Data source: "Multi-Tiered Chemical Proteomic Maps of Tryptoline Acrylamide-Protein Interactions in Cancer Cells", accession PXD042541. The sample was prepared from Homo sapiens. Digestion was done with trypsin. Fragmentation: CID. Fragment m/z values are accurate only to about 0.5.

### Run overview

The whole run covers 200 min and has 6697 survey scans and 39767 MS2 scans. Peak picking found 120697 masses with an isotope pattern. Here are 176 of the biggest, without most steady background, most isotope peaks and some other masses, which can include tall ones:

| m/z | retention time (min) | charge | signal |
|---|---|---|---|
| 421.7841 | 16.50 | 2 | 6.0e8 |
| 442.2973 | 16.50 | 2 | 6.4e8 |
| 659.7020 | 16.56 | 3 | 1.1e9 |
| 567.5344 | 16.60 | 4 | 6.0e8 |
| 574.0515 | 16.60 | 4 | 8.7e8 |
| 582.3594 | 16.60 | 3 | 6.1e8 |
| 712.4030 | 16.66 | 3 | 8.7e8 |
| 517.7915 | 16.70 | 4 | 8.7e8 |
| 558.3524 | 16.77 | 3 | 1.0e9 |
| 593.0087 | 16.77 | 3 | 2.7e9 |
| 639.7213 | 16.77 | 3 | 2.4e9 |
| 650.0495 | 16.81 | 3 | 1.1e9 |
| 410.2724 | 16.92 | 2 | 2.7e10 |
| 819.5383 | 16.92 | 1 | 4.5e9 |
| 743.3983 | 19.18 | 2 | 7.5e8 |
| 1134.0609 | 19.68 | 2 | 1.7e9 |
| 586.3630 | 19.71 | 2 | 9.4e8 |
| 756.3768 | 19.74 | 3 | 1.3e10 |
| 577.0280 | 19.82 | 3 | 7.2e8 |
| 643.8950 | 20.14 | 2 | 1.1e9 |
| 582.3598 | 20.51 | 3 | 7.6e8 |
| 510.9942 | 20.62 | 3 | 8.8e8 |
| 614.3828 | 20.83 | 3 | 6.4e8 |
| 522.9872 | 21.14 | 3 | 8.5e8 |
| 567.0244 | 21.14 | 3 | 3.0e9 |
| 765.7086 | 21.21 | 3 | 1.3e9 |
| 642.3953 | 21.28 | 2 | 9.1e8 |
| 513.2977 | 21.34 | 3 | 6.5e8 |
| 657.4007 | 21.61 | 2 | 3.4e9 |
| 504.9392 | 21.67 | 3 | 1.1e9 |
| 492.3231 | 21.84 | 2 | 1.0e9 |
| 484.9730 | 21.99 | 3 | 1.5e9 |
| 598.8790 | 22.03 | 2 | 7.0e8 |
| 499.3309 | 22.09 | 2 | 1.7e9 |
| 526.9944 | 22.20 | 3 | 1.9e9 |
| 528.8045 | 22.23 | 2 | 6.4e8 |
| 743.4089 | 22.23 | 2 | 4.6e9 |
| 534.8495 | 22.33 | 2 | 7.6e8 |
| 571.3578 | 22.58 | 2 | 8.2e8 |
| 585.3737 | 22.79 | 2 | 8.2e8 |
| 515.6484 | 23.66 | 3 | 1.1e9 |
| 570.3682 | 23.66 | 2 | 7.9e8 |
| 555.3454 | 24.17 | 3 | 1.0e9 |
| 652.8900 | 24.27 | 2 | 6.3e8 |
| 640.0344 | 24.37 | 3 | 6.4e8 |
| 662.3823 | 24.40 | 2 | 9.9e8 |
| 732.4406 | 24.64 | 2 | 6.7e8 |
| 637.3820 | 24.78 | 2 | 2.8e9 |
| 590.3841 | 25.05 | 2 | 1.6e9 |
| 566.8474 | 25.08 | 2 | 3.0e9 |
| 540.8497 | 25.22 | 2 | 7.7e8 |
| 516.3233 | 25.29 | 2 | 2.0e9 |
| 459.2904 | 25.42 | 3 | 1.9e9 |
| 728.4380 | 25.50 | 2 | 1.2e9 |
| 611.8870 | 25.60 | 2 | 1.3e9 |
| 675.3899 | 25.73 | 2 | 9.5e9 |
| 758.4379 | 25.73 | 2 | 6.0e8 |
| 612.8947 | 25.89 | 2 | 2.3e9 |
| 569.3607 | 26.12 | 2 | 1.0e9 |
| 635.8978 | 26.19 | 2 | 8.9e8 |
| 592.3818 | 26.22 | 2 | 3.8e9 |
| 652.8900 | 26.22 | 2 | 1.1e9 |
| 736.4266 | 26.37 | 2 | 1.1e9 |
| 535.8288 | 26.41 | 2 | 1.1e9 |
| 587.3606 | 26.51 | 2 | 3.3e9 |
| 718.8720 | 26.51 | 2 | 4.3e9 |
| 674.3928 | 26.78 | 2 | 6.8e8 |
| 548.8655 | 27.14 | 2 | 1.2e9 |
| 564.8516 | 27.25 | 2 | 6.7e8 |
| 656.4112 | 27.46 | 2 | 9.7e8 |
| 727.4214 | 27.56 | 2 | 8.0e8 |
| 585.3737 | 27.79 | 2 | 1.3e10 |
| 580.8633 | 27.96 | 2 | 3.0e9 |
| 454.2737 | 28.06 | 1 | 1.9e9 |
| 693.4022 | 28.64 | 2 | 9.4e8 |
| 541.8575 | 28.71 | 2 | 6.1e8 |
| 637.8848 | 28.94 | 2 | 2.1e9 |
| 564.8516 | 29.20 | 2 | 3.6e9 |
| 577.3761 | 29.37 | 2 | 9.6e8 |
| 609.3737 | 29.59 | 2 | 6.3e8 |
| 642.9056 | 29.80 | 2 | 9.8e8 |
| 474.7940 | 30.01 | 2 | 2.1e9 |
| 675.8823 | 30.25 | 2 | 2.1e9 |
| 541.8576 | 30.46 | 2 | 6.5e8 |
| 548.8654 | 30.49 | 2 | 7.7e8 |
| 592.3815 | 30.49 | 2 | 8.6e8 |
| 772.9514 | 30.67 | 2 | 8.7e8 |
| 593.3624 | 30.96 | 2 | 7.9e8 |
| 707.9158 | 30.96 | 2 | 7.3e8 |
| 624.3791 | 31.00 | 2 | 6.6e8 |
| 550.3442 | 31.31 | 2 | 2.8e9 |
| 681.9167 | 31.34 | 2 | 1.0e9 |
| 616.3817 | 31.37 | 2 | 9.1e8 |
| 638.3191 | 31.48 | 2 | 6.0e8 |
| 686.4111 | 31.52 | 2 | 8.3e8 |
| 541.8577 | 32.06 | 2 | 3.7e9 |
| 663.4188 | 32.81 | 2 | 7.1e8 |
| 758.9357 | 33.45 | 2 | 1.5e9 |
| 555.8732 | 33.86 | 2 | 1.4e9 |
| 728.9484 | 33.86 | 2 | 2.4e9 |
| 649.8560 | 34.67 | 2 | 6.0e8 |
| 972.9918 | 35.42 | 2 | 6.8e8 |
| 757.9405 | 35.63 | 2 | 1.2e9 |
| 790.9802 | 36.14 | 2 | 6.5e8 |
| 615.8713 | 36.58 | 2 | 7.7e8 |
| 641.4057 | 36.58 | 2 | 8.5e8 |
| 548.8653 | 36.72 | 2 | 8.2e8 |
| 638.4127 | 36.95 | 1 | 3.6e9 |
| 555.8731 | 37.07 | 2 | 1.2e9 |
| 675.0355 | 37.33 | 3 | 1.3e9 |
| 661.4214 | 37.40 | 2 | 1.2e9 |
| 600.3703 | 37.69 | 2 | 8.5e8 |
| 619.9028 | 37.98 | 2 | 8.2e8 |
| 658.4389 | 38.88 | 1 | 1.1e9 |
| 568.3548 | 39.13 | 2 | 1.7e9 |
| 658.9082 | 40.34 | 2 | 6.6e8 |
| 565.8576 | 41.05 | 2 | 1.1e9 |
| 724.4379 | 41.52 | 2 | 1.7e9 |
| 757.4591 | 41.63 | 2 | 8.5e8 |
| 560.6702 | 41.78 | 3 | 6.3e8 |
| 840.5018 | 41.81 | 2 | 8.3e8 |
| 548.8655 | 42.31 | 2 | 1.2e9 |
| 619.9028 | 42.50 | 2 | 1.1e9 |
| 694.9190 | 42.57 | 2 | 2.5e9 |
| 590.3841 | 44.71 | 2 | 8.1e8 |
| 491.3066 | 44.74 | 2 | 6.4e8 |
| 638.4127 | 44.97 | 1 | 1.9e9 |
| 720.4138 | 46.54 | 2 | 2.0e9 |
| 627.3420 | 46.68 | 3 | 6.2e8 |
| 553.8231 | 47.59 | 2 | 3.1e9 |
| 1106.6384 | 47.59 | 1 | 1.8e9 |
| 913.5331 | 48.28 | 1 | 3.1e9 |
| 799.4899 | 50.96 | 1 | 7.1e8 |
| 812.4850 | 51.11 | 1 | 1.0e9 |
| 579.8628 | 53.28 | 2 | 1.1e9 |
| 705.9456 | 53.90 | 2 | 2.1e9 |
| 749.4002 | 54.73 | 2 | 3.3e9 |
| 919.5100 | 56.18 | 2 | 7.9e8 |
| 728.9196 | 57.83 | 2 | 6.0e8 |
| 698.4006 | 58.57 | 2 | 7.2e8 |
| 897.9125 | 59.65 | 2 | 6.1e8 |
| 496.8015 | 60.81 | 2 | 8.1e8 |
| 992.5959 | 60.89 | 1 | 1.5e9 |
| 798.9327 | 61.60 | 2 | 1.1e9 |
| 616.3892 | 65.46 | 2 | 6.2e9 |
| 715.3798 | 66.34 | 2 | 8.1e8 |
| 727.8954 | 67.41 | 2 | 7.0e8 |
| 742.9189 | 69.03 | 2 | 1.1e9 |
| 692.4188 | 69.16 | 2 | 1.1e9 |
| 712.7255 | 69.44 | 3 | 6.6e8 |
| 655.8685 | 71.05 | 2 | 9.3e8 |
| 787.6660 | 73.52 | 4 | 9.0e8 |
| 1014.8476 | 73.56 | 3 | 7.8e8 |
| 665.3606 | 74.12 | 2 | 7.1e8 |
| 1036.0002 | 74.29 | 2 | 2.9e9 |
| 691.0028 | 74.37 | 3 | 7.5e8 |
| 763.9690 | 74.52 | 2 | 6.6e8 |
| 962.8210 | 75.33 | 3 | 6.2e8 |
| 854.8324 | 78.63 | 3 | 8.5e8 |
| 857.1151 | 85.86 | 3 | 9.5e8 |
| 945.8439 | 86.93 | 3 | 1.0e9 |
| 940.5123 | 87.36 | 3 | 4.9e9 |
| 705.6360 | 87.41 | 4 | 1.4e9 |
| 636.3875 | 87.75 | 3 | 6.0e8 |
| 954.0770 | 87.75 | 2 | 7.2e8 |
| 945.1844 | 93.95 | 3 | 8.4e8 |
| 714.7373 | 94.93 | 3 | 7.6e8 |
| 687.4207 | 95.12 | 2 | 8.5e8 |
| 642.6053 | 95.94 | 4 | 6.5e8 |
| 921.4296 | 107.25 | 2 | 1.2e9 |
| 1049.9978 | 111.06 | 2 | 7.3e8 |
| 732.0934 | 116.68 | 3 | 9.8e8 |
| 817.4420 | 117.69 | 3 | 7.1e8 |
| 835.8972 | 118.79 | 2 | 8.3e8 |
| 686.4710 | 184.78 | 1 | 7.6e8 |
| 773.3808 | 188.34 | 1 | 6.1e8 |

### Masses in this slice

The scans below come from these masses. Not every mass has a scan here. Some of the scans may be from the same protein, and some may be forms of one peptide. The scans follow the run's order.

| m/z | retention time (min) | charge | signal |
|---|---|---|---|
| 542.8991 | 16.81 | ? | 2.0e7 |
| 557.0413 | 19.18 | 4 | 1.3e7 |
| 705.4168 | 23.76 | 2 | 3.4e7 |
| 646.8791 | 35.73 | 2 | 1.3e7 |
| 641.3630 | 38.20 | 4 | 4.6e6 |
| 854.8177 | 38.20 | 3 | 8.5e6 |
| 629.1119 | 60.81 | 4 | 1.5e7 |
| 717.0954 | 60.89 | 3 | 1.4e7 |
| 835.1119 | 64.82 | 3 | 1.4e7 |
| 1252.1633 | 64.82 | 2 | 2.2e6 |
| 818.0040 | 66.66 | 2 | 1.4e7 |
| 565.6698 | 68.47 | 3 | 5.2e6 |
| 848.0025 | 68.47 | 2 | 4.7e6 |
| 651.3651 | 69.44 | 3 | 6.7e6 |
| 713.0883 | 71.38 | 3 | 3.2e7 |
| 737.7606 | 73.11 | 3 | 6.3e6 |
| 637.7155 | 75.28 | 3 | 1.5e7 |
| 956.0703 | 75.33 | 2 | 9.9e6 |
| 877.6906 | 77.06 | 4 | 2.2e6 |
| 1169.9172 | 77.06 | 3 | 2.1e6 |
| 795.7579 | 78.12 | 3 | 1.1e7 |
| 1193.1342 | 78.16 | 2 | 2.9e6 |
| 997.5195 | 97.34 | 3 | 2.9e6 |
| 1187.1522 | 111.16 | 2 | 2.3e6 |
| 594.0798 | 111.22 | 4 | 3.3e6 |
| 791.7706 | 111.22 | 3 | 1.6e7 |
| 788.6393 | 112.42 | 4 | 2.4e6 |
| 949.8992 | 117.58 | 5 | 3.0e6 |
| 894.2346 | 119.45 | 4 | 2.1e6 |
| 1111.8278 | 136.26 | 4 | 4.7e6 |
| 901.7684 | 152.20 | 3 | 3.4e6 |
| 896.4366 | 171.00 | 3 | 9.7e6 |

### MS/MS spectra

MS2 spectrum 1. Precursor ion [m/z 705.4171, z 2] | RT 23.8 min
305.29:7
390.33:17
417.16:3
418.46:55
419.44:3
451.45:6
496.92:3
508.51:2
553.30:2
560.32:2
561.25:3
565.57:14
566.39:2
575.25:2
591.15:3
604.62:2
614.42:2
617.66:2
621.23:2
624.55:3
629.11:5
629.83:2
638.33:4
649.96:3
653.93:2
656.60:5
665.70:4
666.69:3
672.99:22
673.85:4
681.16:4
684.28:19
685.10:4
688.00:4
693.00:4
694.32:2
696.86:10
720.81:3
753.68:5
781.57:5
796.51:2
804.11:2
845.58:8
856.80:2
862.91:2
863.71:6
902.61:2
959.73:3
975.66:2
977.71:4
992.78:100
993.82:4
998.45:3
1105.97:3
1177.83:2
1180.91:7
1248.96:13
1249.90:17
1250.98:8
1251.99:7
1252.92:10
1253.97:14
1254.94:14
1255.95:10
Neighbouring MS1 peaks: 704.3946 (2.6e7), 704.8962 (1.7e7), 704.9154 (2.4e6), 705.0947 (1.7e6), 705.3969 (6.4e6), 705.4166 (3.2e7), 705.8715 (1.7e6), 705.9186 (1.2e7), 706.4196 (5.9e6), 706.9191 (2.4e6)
Fragment matches: {"390.33": "a1", "418.46": "b1", "419.44": "b1 isotope", "451.45": "y1", "496.92": "y7(2+)", "508.51": "y2", "565.57": "y3", "566.39": "y3 isotope", "696.86": "parent-H2O(2+)", "781.57": "y5", "845.58": "b5", "902.61": "b6", "959.73": "b7", "992.78": "y7", "993.82": "y7 isotope"}
Peptide call: [+304.2071]-LPNSEGGK[+304.2071] (confident, 98%)

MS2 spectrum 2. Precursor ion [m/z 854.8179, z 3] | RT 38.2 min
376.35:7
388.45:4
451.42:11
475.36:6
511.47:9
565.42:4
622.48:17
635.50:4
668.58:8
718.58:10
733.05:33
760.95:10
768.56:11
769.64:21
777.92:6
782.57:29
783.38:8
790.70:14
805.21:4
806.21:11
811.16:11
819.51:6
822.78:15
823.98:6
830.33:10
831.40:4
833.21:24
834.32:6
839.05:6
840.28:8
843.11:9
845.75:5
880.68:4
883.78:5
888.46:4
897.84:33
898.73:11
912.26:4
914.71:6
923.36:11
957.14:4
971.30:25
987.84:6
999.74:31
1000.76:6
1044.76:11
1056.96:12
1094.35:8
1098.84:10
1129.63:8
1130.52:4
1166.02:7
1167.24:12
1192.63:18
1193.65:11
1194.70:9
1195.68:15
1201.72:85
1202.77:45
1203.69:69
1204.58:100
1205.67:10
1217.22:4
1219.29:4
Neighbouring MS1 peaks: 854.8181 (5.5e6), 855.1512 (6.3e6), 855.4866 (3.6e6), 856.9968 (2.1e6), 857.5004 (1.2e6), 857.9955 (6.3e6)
Fragment matches: {"376.35": "b1", "451.42": "y1", "475.36": "b2", "565.42": "y2", "622.48": "y3", "668.58": "b7(2+)", "718.58": "b4", "733.05": "b8(2+)", "769.64": "y4", "782.57": "b9(2+)", "833.21": "b10(2+)", "880.68": "y5-H2O", "897.84": "b11(2+)", "923.36": "y11(2+)", "971.30": "b12(2+)", "987.84": "y12(2+)", "999.74": "y6", "1000.76": "y6 isotope", "1044.76": "y13(2+)", "1056.96": "b14(2+)", "1094.35": "y14(2+)", "1098.84": "y7"}
Peptide call: [+304.2071]-AVNEQGK[+304.2071]EVTEFGNK[+304.2071] (confident, 99%)

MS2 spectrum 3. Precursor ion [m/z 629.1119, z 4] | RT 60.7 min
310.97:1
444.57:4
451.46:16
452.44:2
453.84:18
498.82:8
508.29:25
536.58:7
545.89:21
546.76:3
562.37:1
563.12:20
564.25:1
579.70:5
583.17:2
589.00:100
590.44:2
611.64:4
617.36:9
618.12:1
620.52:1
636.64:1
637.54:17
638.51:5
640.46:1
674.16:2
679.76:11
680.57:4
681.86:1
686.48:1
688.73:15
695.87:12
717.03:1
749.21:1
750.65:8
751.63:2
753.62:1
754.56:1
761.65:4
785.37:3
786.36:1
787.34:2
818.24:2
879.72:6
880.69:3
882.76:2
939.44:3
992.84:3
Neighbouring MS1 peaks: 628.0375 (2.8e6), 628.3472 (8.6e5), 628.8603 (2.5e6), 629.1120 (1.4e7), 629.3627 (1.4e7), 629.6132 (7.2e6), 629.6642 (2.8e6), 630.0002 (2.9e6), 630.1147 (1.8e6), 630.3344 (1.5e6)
Fragment matches: {"451.46": "y1", "452.44": "y1 isotope", "453.84": "b6(3+)", "508.29": "b7(3+)", "545.89": "b8(3+)", "563.12": "b4(2+)", "589.00": "b9(3+)", "611.64": "b5(2+)", "637.54": "y2", "638.51": "y2 isotope", "679.76": "b6(2+)", "688.73": "b11(3+) or y11-NH3(3+)", "695.87": "y8(2+)", "750.65": "y3", "751.63": "y3 isotope", "761.65": "b7(2+)", "879.72": "y4", "880.69": "y4 isotope", "882.76": "b9(2+)", "939.44": "b10(2+)", "992.84": "y5"}
Peptide call: [+304.2071]-EK[+304.2071]EEPHYIEIWK[+304.2071] (confident, 99%)

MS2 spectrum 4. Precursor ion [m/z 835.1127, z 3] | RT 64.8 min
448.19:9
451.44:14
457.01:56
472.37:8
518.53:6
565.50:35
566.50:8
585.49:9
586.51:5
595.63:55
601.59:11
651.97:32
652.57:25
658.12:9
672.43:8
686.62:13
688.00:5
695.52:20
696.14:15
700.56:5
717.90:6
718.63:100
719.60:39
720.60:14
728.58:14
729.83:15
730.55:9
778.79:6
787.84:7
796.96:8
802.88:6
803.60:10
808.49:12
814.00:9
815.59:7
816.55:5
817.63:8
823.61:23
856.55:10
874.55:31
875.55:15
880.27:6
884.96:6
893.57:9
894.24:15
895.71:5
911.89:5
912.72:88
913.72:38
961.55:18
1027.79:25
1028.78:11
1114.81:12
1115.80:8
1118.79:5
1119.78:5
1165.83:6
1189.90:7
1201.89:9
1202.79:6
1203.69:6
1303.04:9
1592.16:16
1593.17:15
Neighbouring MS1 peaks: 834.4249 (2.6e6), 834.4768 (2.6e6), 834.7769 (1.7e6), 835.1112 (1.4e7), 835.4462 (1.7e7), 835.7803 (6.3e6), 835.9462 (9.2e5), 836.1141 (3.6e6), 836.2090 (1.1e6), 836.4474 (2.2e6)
Fragment matches: {"451.44": "y1", "457.01": "y5(2+)", "518.53": "b2", "565.50": "y2", "566.50": "y2 isotope", "595.63": "b9(2+)", "601.59": "y8(2+)", "651.97": "b10(2+)", "658.12": "y9(2+)", "686.62": "b11-H2O(2+)", "695.52": "b11(2+)", "700.56": "b4-H2O", "718.63": "b4", "719.60": "b4 isotope", "728.58": "y3", "893.57": "y14(2+)", "895.71": "y5-NH3", "912.72": "y5", "913.72": "y5 isotope", "1027.79": "y6", "1028.78": "y6 isotope", "1114.81": "y7", "1115.80": "y7 isotope", "1118.79": "b8", "1189.90": "b9", "1201.89": "y8", "1202.79": "y8 isotope", "1303.04": "b10"}
Peptide call: [+304.2071]-NVSIPSSEALSSDPSYNK[+304.2071] (confident, 99%)

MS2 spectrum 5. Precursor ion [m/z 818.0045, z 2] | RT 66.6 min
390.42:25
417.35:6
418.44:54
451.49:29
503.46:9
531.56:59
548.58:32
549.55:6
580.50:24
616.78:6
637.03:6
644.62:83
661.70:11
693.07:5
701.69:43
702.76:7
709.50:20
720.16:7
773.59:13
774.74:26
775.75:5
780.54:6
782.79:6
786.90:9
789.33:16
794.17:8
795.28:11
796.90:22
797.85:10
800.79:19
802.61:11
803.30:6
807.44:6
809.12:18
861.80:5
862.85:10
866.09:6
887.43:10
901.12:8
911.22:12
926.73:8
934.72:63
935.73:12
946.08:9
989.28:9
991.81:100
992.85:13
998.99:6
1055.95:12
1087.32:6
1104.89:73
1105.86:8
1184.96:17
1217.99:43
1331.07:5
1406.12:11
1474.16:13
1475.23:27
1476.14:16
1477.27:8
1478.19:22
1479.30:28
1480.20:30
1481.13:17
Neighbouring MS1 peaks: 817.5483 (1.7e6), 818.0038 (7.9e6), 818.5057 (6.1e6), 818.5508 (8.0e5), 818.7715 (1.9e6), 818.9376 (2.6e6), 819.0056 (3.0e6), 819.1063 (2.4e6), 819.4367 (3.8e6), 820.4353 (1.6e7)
Fragment matches: {"390.42": "a1", "418.44": "b1", "451.49": "y1", "503.46": "a2", "531.56": "b2", "580.50": "y2", "616.78": "a3", "644.62": "b3", "701.69": "b4", "702.76": "b4 isotope", "709.50": "y3", "809.12": "parent-H2O(2+)", "926.73": "b6", "934.72": "y5", "935.73": "y5 isotope", "991.81": "y6", "992.85": "y6 isotope", "1055.95": "b7", "1104.89": "y7", "1105.86": "y7 isotope", "1184.96": "b8", "1217.99": "y8"}
Peptide call: [+304.2071]-LILGPQEEK[+304.2071] (confident, 99%)

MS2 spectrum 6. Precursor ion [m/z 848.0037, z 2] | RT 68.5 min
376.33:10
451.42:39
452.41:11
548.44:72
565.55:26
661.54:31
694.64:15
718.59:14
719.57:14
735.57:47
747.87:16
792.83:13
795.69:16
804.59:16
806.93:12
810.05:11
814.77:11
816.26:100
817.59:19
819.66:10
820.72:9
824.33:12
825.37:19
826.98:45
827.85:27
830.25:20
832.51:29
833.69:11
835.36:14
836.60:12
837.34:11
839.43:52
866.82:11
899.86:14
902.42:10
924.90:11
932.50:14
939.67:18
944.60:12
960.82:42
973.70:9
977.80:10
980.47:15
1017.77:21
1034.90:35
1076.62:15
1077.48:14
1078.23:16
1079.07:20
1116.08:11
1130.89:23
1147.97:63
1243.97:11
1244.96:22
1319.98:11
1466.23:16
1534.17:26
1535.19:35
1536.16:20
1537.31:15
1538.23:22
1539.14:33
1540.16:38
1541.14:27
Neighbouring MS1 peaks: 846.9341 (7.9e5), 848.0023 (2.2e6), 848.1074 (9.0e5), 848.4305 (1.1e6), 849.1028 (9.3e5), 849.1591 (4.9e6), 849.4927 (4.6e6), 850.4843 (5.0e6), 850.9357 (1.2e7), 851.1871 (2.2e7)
Fragment matches: {"376.33": "b1", "451.42": "y1", "452.41": "y1 isotope", "548.44": "b3", "565.55": "y2", "661.54": "b4", "718.59": "b5", "735.57": "y4", "839.43": "parent-H2O(2+)", "960.82": "b7", "977.80": "y6", "1017.77": "b8", "1034.90": "y7", "1130.89": "b9", "1147.97": "y8", "1244.96": "b10", "1319.98": "y10"}
Peptide call: [+304.2071]-AGDLGEIGLNK[+304.2071] (confident, 99%)

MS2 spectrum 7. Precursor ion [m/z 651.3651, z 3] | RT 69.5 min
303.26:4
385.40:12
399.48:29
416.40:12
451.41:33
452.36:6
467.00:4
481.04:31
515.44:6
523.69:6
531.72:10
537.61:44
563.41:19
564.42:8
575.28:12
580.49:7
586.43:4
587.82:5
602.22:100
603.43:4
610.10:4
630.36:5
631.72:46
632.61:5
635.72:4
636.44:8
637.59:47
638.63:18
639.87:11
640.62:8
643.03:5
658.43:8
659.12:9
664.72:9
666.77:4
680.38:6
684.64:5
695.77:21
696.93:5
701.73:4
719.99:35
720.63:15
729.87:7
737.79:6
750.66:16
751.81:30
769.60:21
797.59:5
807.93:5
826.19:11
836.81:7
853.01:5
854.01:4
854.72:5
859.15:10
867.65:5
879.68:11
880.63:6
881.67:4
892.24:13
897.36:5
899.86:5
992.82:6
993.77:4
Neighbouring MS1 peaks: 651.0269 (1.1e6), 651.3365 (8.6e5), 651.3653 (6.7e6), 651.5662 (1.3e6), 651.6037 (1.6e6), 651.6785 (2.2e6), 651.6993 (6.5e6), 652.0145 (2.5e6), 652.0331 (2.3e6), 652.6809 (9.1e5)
Relative to scan 3, this peptide measures about 561.35 Da lighter. Recurring here: that scan's y1, y2, y3, y4, y5 and y8(2+). Moved by the same mass, divided by the ion's charge: scan 3's b6(2+) to 399.48 (b4(2+) here), b7(2+) to 481.04 (b5(2+) here), b9(2+) to 602.22 (b7(2+) here), b10(2+) to 658.43 (b8(2+) here).
Fragment matches: {"399.48": "b4(2+)", "451.41": "y1", "452.36": "y1 isotope", "481.04": "b5(2+)", "537.61": "b6(2+)", "563.41": "b2", "564.42": "b2 isotope", "602.22": "b7(2+)", "637.59": "y2", "638.63": "y2 isotope", "658.43": "b8(2+)", "695.77": "y8(2+)", "750.66": "y3", "751.81": "b9(2+)", "797.59": "b4", "879.68": "y4", "880.63": "y4 isotope", "992.82": "y5", "993.77": "y5 isotope"}
Peptide call: [+304.2071]-EEPHYIEIWK[+304.2071] (confident, 99%)

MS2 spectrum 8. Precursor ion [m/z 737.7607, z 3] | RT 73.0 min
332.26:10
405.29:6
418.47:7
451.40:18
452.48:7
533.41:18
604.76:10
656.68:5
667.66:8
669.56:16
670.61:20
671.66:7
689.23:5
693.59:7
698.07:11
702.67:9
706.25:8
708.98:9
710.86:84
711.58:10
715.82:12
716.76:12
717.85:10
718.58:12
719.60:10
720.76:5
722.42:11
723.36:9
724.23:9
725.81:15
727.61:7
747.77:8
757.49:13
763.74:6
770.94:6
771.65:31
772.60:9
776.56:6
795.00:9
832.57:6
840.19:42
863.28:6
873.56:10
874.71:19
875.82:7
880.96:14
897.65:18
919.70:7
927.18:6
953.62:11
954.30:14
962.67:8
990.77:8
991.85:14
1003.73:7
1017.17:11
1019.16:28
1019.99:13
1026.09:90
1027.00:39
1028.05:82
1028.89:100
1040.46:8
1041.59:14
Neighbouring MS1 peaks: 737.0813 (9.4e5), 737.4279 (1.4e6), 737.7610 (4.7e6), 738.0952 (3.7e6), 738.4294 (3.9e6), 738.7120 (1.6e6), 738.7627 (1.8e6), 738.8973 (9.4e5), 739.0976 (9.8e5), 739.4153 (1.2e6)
Fragment matches: {"418.47": "b1", "533.41": "b2", "669.56": "b6(2+)", "670.61": "y6", "671.66": "y6 isotope", "689.23": "b7-H2O(2+)", "698.07": "b7(2+)", "718.58": "y10(2+)", "771.65": "b8(2+)", "776.56": "b4", "840.19": "y12(2+)", "874.71": "y8", "875.82": "y8 isotope", "897.65": "y13(2+)", "927.18": "b11(2+)", "962.67": "b12(2+)", "1003.73": "y9", "1019.16": "b13(2+)"}
Peptide call: [+304.2071]-LDNEK[+304.2071]EGFPITAIR (confident, 99%)

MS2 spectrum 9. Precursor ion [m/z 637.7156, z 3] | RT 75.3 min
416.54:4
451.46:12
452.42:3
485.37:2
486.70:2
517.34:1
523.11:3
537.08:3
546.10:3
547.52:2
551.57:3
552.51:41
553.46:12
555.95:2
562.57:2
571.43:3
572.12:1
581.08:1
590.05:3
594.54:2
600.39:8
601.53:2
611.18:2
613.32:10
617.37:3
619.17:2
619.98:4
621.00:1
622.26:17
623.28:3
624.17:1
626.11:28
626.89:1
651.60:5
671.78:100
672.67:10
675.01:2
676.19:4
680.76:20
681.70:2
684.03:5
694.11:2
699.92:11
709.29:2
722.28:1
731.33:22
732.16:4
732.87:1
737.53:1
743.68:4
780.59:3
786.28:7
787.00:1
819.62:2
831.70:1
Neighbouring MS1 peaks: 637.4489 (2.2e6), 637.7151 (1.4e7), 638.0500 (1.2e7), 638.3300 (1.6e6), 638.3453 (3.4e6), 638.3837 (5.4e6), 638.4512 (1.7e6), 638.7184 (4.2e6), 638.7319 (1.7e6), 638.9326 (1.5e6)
Fragment matches: {"451.46": "y1", "452.42": "y1 isotope", "552.51": "y2", "553.46": "y2 isotope", "622.26": "b9-H2O(2+)", "651.60": "y3", "671.78": "b10-H2O(2+)", "680.76": "b10(2+)", "731.33": "b11(2+)", "743.68": "b4"}
Peptide call: [+304.2071]-LVPEEVTSTVTK[+304.2071] (fairly confident, 90%)

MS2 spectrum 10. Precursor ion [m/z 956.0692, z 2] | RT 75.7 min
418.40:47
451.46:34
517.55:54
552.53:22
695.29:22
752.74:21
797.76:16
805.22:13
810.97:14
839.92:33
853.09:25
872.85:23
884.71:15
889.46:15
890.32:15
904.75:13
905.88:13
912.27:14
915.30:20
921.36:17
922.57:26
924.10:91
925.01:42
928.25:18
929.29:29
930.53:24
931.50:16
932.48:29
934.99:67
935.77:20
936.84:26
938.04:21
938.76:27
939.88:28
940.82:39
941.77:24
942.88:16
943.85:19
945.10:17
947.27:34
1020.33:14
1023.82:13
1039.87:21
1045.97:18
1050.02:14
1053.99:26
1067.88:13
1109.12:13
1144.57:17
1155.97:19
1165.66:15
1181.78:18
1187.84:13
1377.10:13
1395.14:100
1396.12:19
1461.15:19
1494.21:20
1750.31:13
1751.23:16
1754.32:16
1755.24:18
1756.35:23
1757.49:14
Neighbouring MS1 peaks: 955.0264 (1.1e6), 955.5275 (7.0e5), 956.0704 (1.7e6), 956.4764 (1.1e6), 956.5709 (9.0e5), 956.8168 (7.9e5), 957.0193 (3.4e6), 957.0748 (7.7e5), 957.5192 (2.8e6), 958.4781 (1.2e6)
Fragment matches: {"418.40": "b1", "451.46": "y1", "517.55": "b2", "552.53": "y2", "752.74": "y4", "839.92": "y5", "872.85": "b5", "940.82": "y6", "941.77": "y6 isotope", "947.27": "parent-H2O(2+)", "1039.87": "y7", "1395.14": "y10", "1396.12": "y10 isotope", "1461.15": "b11", "1494.21": "y11"}
Peptide call: [+304.2071]-LVPEEVTSTVTK[+304.2071] (confident, 99%)

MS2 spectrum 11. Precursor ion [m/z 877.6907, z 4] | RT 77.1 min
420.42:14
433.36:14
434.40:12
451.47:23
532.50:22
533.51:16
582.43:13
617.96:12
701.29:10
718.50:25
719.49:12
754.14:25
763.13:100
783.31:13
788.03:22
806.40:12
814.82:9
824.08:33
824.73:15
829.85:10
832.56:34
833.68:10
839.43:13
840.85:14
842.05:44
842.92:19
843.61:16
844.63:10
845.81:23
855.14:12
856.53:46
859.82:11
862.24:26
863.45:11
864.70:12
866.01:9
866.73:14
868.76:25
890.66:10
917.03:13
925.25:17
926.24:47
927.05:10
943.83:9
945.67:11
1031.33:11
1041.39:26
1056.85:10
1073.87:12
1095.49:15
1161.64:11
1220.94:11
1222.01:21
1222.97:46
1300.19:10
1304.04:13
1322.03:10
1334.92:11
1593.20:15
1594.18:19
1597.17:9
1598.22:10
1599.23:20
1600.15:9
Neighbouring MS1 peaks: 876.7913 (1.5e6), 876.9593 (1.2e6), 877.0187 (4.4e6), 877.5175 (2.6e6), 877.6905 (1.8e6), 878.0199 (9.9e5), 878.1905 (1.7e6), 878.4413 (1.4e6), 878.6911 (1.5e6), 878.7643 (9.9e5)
Fragment matches: {"718.50": "y6", "719.49": "y6 isotope", "763.13": "b12(2+)", "829.85": "y15(2+)", "832.56": "y7", "833.68": "y7 isotope", "926.24": "b15(2+)", "945.67": "y8", "1031.33": "b17(2+)", "1056.85": "y19(2+)", "1095.49": "b18(2+)", "1161.64": "y10", "1222.97": "b9"}
Peptide call: [+304.2071]-GSLSTTSHFSSQPQTPIQGTSELNPFSDPR (fairly confident, 90%)

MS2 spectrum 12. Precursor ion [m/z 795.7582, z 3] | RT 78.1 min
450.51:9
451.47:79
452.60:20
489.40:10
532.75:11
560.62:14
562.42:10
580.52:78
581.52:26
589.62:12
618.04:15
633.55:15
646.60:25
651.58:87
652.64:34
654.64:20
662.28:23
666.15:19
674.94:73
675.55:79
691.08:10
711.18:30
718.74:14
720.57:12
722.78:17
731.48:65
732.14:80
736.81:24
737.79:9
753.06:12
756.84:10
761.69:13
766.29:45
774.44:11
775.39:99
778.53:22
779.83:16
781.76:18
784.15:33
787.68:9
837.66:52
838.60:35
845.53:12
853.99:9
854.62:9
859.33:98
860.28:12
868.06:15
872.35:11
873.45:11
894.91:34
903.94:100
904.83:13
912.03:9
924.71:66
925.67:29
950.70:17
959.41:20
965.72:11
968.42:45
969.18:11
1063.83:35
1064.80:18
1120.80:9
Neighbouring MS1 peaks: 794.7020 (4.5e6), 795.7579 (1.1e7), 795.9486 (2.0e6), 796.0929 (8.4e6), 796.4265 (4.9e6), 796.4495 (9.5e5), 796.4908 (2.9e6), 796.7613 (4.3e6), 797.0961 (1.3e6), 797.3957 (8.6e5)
Fragment matches: {"451.47": "y1", "452.60": "y1 isotope", "489.40": "b2", "580.52": "y2", "581.52": "y2 isotope", "589.62": "b10(2+)", "618.04": "b11(2+)", "633.55": "y10(2+) or y3-H2O", "646.60": "b12(2+)", "651.58": "y3", "652.64": "y3 isotope", "662.28": "y11(2+)", "666.15": "b13-H2O(2+)", "674.94": "b13(2+)", "718.74": "y12(2+)", "731.48": "b14(2+)", "766.29": "b15-H2O(2+)", "775.39": "b15(2+)", "778.53": "b5", "837.66": "y4", "838.60": "y4 isotope", "859.33": "b16-H2O(2+)", "868.06": "b16(2+)", "903.94": "b17(2+)", "924.71": "y5", "925.67": "y5 isotope", "950.70": "b7", "968.42": "b18(2+)", "1063.83": "b8", "1064.80": "b8 isotope", "1120.80": "b9"}
Peptide call: [+304.2071]-PSSSDTALGGGGGLSWAEK[+304.2071] (confident, 99%)

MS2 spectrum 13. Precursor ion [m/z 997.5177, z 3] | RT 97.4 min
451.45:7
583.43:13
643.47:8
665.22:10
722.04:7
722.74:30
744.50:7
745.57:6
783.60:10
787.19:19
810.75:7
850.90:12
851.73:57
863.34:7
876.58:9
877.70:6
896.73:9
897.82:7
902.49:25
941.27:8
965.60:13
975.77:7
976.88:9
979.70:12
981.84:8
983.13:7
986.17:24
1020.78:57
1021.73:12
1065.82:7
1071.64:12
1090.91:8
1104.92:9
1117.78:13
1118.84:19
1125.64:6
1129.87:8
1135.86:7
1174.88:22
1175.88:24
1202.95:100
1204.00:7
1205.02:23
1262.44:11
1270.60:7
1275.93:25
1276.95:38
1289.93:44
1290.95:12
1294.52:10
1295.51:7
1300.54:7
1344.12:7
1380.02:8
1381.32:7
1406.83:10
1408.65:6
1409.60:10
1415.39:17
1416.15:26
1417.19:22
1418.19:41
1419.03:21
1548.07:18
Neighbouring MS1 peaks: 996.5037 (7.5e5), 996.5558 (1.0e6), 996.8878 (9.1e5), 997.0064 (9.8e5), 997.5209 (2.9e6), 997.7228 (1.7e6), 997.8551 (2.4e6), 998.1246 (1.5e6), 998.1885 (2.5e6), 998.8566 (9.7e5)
Fragment matches: {"583.43": "b2", "665.22": "b6(2+)", "722.74": "b7(2+)", "783.60": "b4", "787.19": "b8(2+)", "850.90": "y7", "851.73": "b9(2+)", "896.73": "b5", "986.17": "b12(2+)", "1020.78": "y9", "1021.73": "y9 isotope", "1104.92": "y17(2+)", "1117.78": "y10-H2O", "1135.86": "y10", "1205.02": "y19(2+)", "1262.44": "y20(2+)", "1289.93": "y12", "1290.95": "y12 isotope", "1416.15": "a7", "1548.07": "y14"}
Peptide call: [+304.2071]-YDTVLK[+304.2071]DEEPGDGLYGWTAPR (confident, 99%)

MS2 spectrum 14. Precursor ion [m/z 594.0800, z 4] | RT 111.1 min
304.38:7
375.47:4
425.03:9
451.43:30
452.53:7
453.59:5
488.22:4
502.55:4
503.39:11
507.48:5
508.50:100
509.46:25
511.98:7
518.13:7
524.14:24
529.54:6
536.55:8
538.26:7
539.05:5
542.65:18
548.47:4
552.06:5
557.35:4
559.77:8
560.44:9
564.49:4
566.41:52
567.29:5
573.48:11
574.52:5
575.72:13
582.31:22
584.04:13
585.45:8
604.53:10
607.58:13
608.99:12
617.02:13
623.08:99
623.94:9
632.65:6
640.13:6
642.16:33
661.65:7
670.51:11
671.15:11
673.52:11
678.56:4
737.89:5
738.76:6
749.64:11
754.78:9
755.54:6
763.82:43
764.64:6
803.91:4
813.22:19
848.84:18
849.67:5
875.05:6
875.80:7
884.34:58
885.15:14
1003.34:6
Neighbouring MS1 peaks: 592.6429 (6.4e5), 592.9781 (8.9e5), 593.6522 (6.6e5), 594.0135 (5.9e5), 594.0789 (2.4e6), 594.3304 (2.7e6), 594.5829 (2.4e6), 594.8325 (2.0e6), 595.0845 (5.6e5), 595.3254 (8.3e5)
Fragment matches: {"304.38": "y3(2+)", "375.47": "y5(2+)", "425.03": "y6(2+)", "451.43": "y1", "452.53": "y1 isotope", "503.39": "b4-H2O", "508.50": "y2", "509.46": "y2 isotope", "575.72": "y11(3+)", "607.58": "y3", "670.51": "b9(2+)", "678.56": "y4", "749.64": "y5", "763.82": "b10(2+)", "813.22": "b11(2+)", "848.84": "b12(2+) or y6", "884.34": "b13(2+)"}
Peptide call: EDLYEAADK[+304.2071]WVAAVGK[+304.2071] (confident, 99%)

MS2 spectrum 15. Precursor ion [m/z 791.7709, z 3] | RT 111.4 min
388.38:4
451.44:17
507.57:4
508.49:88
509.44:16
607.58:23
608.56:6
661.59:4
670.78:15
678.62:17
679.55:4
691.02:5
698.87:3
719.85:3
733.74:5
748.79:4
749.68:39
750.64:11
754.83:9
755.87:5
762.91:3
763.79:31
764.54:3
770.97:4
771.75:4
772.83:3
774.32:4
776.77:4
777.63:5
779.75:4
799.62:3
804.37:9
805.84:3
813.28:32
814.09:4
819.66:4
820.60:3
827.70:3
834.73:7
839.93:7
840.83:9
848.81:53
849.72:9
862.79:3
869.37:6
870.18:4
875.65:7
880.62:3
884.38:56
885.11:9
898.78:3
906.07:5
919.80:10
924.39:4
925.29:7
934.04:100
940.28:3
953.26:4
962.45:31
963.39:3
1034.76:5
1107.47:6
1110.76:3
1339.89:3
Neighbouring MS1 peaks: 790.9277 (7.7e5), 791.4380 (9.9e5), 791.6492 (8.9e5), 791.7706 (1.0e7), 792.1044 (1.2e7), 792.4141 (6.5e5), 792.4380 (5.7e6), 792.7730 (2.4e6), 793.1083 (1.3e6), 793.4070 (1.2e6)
Same neutral mass as scan 14, in a different charge state and at about the same time. Recurring here: scan 14's b10(2+), b11(2+), b13(2+), y1, y2, y3, y4 and y5.
Fragment matches: {"451.44": "y1", "508.49": "y2", "509.44": "y2 isotope", "607.58": "y3", "608.56": "y3 isotope", "670.78": "b9(2+)", "678.62": "y4", "679.55": "y4 isotope", "749.68": "y5", "750.64": "y5 isotope", "754.83": "b10-H2O(2+) or b10-NH3(2+)", "763.79": "b10(2+)", "764.54": "a7", "804.37": "b11-H2O(2+) or b11-NH3(2+)", "813.28": "b11(2+)", "848.81": "b12(2+) or y6", "862.79": "y11(2+)", "884.38": "b13(2+)", "962.45": "b15(2+)", "1034.76": "y7", "1339.89": "b9"}
Peptide call: EDLYEAADK[+304.2071]WVAAVGK[+304.2071] (confident, 99%)

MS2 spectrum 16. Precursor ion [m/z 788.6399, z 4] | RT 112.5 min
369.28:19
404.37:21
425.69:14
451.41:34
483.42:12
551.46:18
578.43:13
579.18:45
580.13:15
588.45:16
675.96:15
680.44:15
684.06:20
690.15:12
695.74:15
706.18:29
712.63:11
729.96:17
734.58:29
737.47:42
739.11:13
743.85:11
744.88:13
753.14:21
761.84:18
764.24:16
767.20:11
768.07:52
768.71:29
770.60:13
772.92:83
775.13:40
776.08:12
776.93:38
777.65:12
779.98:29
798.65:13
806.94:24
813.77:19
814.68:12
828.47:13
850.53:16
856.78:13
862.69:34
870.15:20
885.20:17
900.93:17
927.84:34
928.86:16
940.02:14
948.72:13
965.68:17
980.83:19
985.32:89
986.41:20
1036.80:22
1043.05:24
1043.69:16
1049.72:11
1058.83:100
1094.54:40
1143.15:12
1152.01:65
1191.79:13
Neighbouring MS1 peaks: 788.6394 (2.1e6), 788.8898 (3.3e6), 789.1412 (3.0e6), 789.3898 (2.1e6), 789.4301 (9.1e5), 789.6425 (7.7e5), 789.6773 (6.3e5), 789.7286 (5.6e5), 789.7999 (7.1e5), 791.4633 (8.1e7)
Fragment matches: {"404.37": "b1", "451.41": "y3", "551.46": "b2", "675.96": "y10(2+)", "680.44": "b3", "734.58": "y5", "737.47": "b4", "764.24": "b11(2+) or b17(3+)", "813.77": "y12(2+)", "850.53": "b5", "862.69": "y6", "870.15": "y13(2+)", "927.84": "y14(2+)", "965.68": "b6", "985.32": "y15(2+)", "1036.80": "b7", "1058.83": "y16(2+)", "1152.01": "y18(2+)"}
Peptide call: [+304.2071]-VM[+15.9949]EGLDAFDDLM[+15.9949]QHTHIQPWYLR (confident, 99%)

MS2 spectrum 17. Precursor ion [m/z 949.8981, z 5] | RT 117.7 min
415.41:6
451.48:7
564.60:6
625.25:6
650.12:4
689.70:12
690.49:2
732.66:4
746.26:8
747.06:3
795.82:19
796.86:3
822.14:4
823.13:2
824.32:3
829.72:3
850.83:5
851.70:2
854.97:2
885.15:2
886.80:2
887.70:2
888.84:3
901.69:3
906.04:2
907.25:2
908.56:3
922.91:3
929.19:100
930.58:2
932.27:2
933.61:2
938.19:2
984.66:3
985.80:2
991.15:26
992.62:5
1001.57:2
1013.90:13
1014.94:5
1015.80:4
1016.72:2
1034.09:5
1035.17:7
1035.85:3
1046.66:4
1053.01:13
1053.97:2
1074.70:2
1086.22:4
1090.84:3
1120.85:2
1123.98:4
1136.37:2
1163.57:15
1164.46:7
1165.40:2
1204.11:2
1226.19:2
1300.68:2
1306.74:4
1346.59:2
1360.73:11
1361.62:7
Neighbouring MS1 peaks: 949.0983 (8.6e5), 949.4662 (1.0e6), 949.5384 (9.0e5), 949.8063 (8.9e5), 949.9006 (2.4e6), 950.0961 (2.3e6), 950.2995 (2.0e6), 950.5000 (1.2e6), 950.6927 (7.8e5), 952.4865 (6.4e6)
Fragment matches: {"415.41": "y5(2+)", "451.48": "y1", "564.60": "y2", "732.66": "y4", "829.72": "y5", "886.80": "y6", "992.62": "b6", "1013.90": "y17(2+)", "1053.01": "y28(3+)", "1120.85": "b7", "1163.57": "b18(2+)", "1360.73": "b22(2+) or b9-H2O"}
Peptide call: [+304.2071]-TMLENVQQ[+0.9840]ELVGEPRPQAPPSLPTQGPSC[+57.0215]PAEDGPPALK[+304.2071] (doubtful, 35%); else [+304.2071]-TMLENVQ[+0.9840]QELVGEPRPQAPPSLPTQGPSC[+57.0215]PAEDGPPALK[+304.2071] (doubtful, 20%); else [+304.2071]-TMLENVQQELVGEPRPQAPPSLPTQGPSC[+57.0215]PAEDGPPALK[+304.2071] with an M+1 precursor (doubtful, 15%); else [+304.2071]-TMLEN[+0.9840]VQQELVGEPRPQAPPSLPTQGPSC[+57.0215]PAEDGPPALK[+304.2071] (doubtful, 5%)

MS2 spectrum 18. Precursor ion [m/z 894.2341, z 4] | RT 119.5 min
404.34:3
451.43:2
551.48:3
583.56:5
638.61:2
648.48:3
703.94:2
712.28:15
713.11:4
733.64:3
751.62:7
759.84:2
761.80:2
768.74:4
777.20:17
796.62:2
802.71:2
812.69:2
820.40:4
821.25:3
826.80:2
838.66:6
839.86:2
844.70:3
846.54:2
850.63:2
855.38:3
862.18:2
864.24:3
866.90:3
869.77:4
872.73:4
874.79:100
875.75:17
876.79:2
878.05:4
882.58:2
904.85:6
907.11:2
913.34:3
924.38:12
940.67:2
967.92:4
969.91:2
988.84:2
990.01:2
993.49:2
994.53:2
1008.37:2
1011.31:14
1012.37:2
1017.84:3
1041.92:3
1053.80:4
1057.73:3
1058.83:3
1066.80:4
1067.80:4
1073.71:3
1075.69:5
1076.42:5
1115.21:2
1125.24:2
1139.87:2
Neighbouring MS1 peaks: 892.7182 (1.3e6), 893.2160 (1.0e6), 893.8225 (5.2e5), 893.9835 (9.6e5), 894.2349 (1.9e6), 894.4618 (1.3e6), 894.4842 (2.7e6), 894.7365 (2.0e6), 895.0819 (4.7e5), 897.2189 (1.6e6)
Fragment matches: {"404.34": "b1", "451.43": "y1", "551.48": "b2", "638.61": "b3", "712.28": "y10(2+)", "751.62": "b4", "777.20": "b11(2+)", "838.66": "b5", "839.86": "b5 isotope", "874.79": "y13(2+)", "924.38": "y14(2+)", "1011.31": "y16(2+)", "1053.80": "b7"}
Peptide call: [+304.2071]-VFSISSQNQQESSVPEVPDVAHLPLEK[+304.2071] with an M+1 precursor (fairly confident, 95%)

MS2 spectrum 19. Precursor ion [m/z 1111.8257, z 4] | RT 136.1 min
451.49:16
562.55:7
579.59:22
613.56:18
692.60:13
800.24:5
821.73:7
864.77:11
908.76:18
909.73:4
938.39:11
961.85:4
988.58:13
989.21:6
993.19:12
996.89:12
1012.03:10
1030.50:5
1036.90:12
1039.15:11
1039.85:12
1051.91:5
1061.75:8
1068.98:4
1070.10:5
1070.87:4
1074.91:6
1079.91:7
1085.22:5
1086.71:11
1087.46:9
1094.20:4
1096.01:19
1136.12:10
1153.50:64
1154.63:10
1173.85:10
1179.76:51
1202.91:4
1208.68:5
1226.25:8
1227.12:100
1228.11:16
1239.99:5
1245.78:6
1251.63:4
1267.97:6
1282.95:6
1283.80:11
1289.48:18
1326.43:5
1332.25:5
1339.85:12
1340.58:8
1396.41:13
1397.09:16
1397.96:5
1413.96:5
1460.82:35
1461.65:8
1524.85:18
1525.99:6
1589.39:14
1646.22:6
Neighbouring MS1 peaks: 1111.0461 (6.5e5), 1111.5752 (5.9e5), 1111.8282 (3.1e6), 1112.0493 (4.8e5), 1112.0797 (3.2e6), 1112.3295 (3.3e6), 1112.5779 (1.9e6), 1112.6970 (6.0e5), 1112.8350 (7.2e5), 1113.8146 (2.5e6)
Fragment matches: {"451.49": "y1", "562.55": "y2-NH3", "579.59": "y2", "613.56": "b6(2+)", "692.60": "y3", "800.24": "b9(2+)", "821.73": "y4", "864.77": "b10(2+)", "908.76": "y5", "909.73": "y5 isotope", "938.39": "b11(2+)", "996.89": "y15(2+)", "1039.15": "b13(2+)", "1039.85": "y6", "1061.75": "y16-H2O(2+)", "1096.01": "b14(2+)", "1153.50": "b15(2+)", "1226.25": "y19-H2O(2+)", "1227.12": "b16(2+)", "1267.97": "y8", "1339.85": "b18(2+)", "1396.41": "b19(2+)", "1460.82": "b20(2+)", "1524.85": "y11", "1525.99": "y11 isotope", "1589.39": "b23(2+)"}
Peptide call: [+304.2071]-NVSTSK[+304.2071]PEFEFTTLDFPELQ[+0.9840]GAENNMSEIQK[+304.2071] (doubtful, 25%); else [+304.2071]-NVSTSK[+304.2071]PEFEFTTLDFPELQGAENN[+0.9840]MSEIQK[+304.2071] (doubtful, 25%); else [+304.2071]-N[+0.9840]VSTSK[+304.2071]PEFEFTTLDFPELQGAENNMSEIQK[+304.2071] (doubtful, 20%); else [+304.2071]-NVSTSK[+304.2071]PEFEFTTLDFPELQGAEN[+0.9840]NMSEIQK[+304.2071] (doubtful, 10%)
Same sequence; the site is what is uncertain.

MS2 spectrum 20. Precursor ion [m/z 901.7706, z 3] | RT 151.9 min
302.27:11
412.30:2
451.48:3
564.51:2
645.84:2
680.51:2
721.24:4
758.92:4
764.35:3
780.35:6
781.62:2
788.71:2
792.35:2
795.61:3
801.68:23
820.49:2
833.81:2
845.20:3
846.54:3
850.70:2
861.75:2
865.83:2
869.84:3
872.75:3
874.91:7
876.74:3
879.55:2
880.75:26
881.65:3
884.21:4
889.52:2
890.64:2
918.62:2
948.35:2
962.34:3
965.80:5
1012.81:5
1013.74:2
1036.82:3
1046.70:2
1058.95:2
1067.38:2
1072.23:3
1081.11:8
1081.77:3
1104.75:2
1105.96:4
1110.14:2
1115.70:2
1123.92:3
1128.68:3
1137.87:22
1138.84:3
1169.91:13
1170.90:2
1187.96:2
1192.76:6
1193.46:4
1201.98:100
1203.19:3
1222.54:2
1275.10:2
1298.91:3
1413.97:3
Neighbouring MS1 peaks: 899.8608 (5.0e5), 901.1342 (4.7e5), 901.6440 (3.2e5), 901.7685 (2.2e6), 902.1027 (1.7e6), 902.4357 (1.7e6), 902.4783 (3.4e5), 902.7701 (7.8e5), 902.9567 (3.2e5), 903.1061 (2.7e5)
Compared with scan 16, the neutral mass is about 448.24 Da lighter. Recurring here: that scan's b5, b6 and b7.
Fragment matches: {"302.27": "y2", "764.35": "b11(2+)", "801.68": "b18(3+)", "850.70": "b5", "962.34": "b14(2+)", "965.80": "b6", "1036.82": "b7", "1046.70": "y8", "1137.87": "b17(2+)", "1201.98": "b18(2+)", "1298.91": "b9", "1413.97": "b10"}
Peptide call: [+304.2071]-VM[+15.9949]EGLDAFDDLMQHTHIQPW (confident, 98%)

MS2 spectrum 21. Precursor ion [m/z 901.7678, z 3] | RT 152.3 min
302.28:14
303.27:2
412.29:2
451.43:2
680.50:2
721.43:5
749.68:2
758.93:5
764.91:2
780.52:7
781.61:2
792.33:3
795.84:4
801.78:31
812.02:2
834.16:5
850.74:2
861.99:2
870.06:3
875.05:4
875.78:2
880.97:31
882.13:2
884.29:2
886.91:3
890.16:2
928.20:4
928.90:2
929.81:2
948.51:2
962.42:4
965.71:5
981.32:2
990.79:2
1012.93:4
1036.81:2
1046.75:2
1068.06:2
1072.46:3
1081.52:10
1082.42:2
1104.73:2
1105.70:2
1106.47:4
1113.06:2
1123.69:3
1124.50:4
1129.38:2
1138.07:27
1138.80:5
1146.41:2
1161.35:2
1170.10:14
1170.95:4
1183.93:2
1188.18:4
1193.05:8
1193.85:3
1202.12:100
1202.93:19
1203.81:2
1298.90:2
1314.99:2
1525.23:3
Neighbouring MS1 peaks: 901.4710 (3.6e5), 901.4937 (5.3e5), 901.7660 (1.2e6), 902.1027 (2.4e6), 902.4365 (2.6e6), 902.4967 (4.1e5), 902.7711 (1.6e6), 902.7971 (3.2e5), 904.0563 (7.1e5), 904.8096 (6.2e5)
Fragment matches: {"302.28": "y2", "412.29": "y3-H2O", "801.78": "b18(3+)", "870.06": "y14(2+)", "1193.05": "b18-NH3(2+) or b18-H2O(2+)"}
Peptide call: [+304.2071]-VM[+15.9949]EGLDAFDDLMQHTHIQPW (leaning, 70%)

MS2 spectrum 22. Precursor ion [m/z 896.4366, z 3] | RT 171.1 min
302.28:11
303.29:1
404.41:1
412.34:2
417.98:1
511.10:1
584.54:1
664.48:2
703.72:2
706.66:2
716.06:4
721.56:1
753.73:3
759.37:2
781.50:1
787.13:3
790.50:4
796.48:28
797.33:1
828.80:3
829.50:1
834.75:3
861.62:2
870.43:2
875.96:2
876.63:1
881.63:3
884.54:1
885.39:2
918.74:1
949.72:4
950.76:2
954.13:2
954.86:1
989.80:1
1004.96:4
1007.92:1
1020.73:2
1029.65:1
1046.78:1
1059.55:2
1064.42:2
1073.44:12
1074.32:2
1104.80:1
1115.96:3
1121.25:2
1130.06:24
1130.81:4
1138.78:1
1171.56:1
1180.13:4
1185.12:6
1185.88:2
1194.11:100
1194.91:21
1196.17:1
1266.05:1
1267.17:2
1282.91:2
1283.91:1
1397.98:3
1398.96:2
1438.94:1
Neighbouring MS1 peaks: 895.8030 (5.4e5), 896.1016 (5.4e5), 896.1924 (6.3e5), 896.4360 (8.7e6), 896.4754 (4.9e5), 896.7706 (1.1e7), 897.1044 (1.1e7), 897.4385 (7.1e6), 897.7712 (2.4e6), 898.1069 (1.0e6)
Relative to scan 20, the neutral mass is about 16.00 Da lighter. The peaks in common include scan 20's y2. Moved by the same mass, divided by the ion's charge: that scan's b6 to 949.72, b7 to 1020.73, b10 to 1397.98, b18(3+) to 796.48.
Fragment matches: {"302.28": "y2", "716.06": "b16(3+)", "753.73": "b17(3+)", "796.48": "b18(3+)", "828.80": "b19(3+)", "949.72": "b6", "950.76": "b6 isotope", "1004.96": "b15(2+)", "1020.73": "b7", "1064.42": "b16-H2O(2+)", "1073.44": "b16(2+)", "1397.98": "b10", "1398.96": "b10 isotope"}
Peptide call: [+304.2071]-VMEGLDAFDDLMQHTHIQPW (confident, 99%)

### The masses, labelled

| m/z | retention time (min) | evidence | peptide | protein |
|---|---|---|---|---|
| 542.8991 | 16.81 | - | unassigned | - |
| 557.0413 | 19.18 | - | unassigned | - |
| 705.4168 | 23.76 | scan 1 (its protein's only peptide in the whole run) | [+304.2071]-LPNSEGGK[+304.2071] | NOPCHAP1 (rests on one peptide) |
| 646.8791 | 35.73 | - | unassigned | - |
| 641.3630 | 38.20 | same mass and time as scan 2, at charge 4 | [+304.2071]-AVNEQGK[+304.2071]EVTEFGNK[+304.2071] | PTGES2 |
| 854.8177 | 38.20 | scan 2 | [+304.2071]-AVNEQGK[+304.2071]EVTEFGNK[+304.2071] | PTGES2 |
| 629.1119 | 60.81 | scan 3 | [+304.2071]-EK[+304.2071]EEPHYIEIWK[+304.2071] | SECISBP2 |
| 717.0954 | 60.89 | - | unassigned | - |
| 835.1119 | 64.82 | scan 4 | [+304.2071]-NVSIPSSEALSSDPSYNK[+304.2071] | SECISBP2 |
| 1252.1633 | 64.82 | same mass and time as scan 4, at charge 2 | [+304.2071]-NVSIPSSEALSSDPSYNK[+304.2071] | SECISBP2 |
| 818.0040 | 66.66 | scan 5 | [+304.2071]-LILGPQEEK[+304.2071] | CENPC |
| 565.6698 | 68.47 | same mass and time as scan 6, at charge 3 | [+304.2071]-AGDLGEIGLNK[+304.2071] | GPATCH1 |
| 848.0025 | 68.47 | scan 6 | [+304.2071]-AGDLGEIGLNK[+304.2071] | GPATCH1 |
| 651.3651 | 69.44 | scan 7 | [+304.2071]-EEPHYIEIWK[+304.2071] | SECISBP2 |
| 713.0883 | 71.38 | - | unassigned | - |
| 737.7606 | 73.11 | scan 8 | [+304.2071]-LDNEK[+304.2071]EGFPITAIR | CDK13 (or a close relative) |
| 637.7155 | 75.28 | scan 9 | [+304.2071]-LVPEEVTSTVTK[+304.2071] | CENPC |
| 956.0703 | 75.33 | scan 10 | [+304.2071]-LVPEEVTSTVTK[+304.2071] | CENPC |
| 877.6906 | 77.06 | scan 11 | [+304.2071]-GSLSTTSHFSSQPQTPIQGTSELNPFSDPR | RUNX3 |
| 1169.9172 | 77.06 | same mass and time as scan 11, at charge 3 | [+304.2071]-GSLSTTSHFSSQPQTPIQGTSELNPFSDPR | RUNX3 |
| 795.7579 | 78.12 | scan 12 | [+304.2071]-PSSSDTALGGGGGLSWAEK[+304.2071] | CDK13 |
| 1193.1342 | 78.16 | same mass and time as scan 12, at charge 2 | [+304.2071]-PSSSDTALGGGGGLSWAEK[+304.2071] | CDK13 |
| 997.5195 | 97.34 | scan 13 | [+304.2071]-YDTVLK[+304.2071]DEEPGDGLYGWTAPR | GPATCH1 |
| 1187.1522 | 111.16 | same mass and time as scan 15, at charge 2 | EDLYEAADK[+304.2071]WVAAVGK[+304.2071] | PTGES2 |
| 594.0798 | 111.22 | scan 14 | EDLYEAADK[+304.2071]WVAAVGK[+304.2071] | PTGES2 |
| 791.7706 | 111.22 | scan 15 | EDLYEAADK[+304.2071]WVAAVGK[+304.2071] | PTGES2 |
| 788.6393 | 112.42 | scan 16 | [+304.2071]-VM[+15.9949]EGLDAFDDLM[+15.9949]QHTHIQPWYLR | PTGES2 |
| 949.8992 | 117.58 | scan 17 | [+304.2071]-TMLENVQQ[+0.9840]ELVGEPRPQAPPSLPTQGPSC[+57.0215]PAEDGPPALK[+304.2071] (only a guess) | SECISBP2, if the peptide is right |
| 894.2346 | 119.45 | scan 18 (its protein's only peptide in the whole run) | [+304.2071]-VFSISSQNQQESSVPEVPDVAHLPLEK[+304.2071] with an M+1 precursor | PHF20L1 (rests on one peptide) |
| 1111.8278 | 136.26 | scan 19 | [+304.2071]-NVSTSK[+304.2071]PEFEFTTLDFPELQ[+0.9840]GAENNMSEIQK[+304.2071] (only a guess) | SECISBP2, if the peptide is right |
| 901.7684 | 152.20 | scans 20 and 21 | [+304.2071]-VM[+15.9949]EGLDAFDDLMQHTHIQPW | PTGES2 |
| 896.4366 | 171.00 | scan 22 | [+304.2071]-VMEGLDAFDDLMQHTHIQPW | PTGES2 |

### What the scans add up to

- Scans 2, 14, 15, 16, 20 and 22: 4 peptides of Prostaglandin E synthase 2 (PTGES2, Q9H7Z7). These scans cover residues 194-208, 305-320 and 343-365 of its 377 residues. Scan 21 may belong here too.
- Scans 3, 4 and 7: 3 peptides of Selenocysteine insertion sequence-binding protein 2 (SECISBP2, Q96T21). These scans cover residues 336-353 and 814-825 of its 854 residues. Scans 17 and 19 may belong here too.
- Scans 5, 9 and 10: 2 peptides of Centromere protein C (CENPC, Q03188). These scans cover residues 508-519 and 872-880 of its 943 residues.
- Scans 6 and 13: 2 peptides of G patch domain-containing protein 1 (GPATCH1, Q9BRR8). These scans cover residues 265-275 and 307-327 of its 931 residues.
- Scans 8 and 12: 2 peptides of Cyclin-dependent kinase 13 (CDK13, Q14004). These scans cover residues 2-20 and 738-751 of its 1512 residues. 1 of the peptides could also come from a close relative.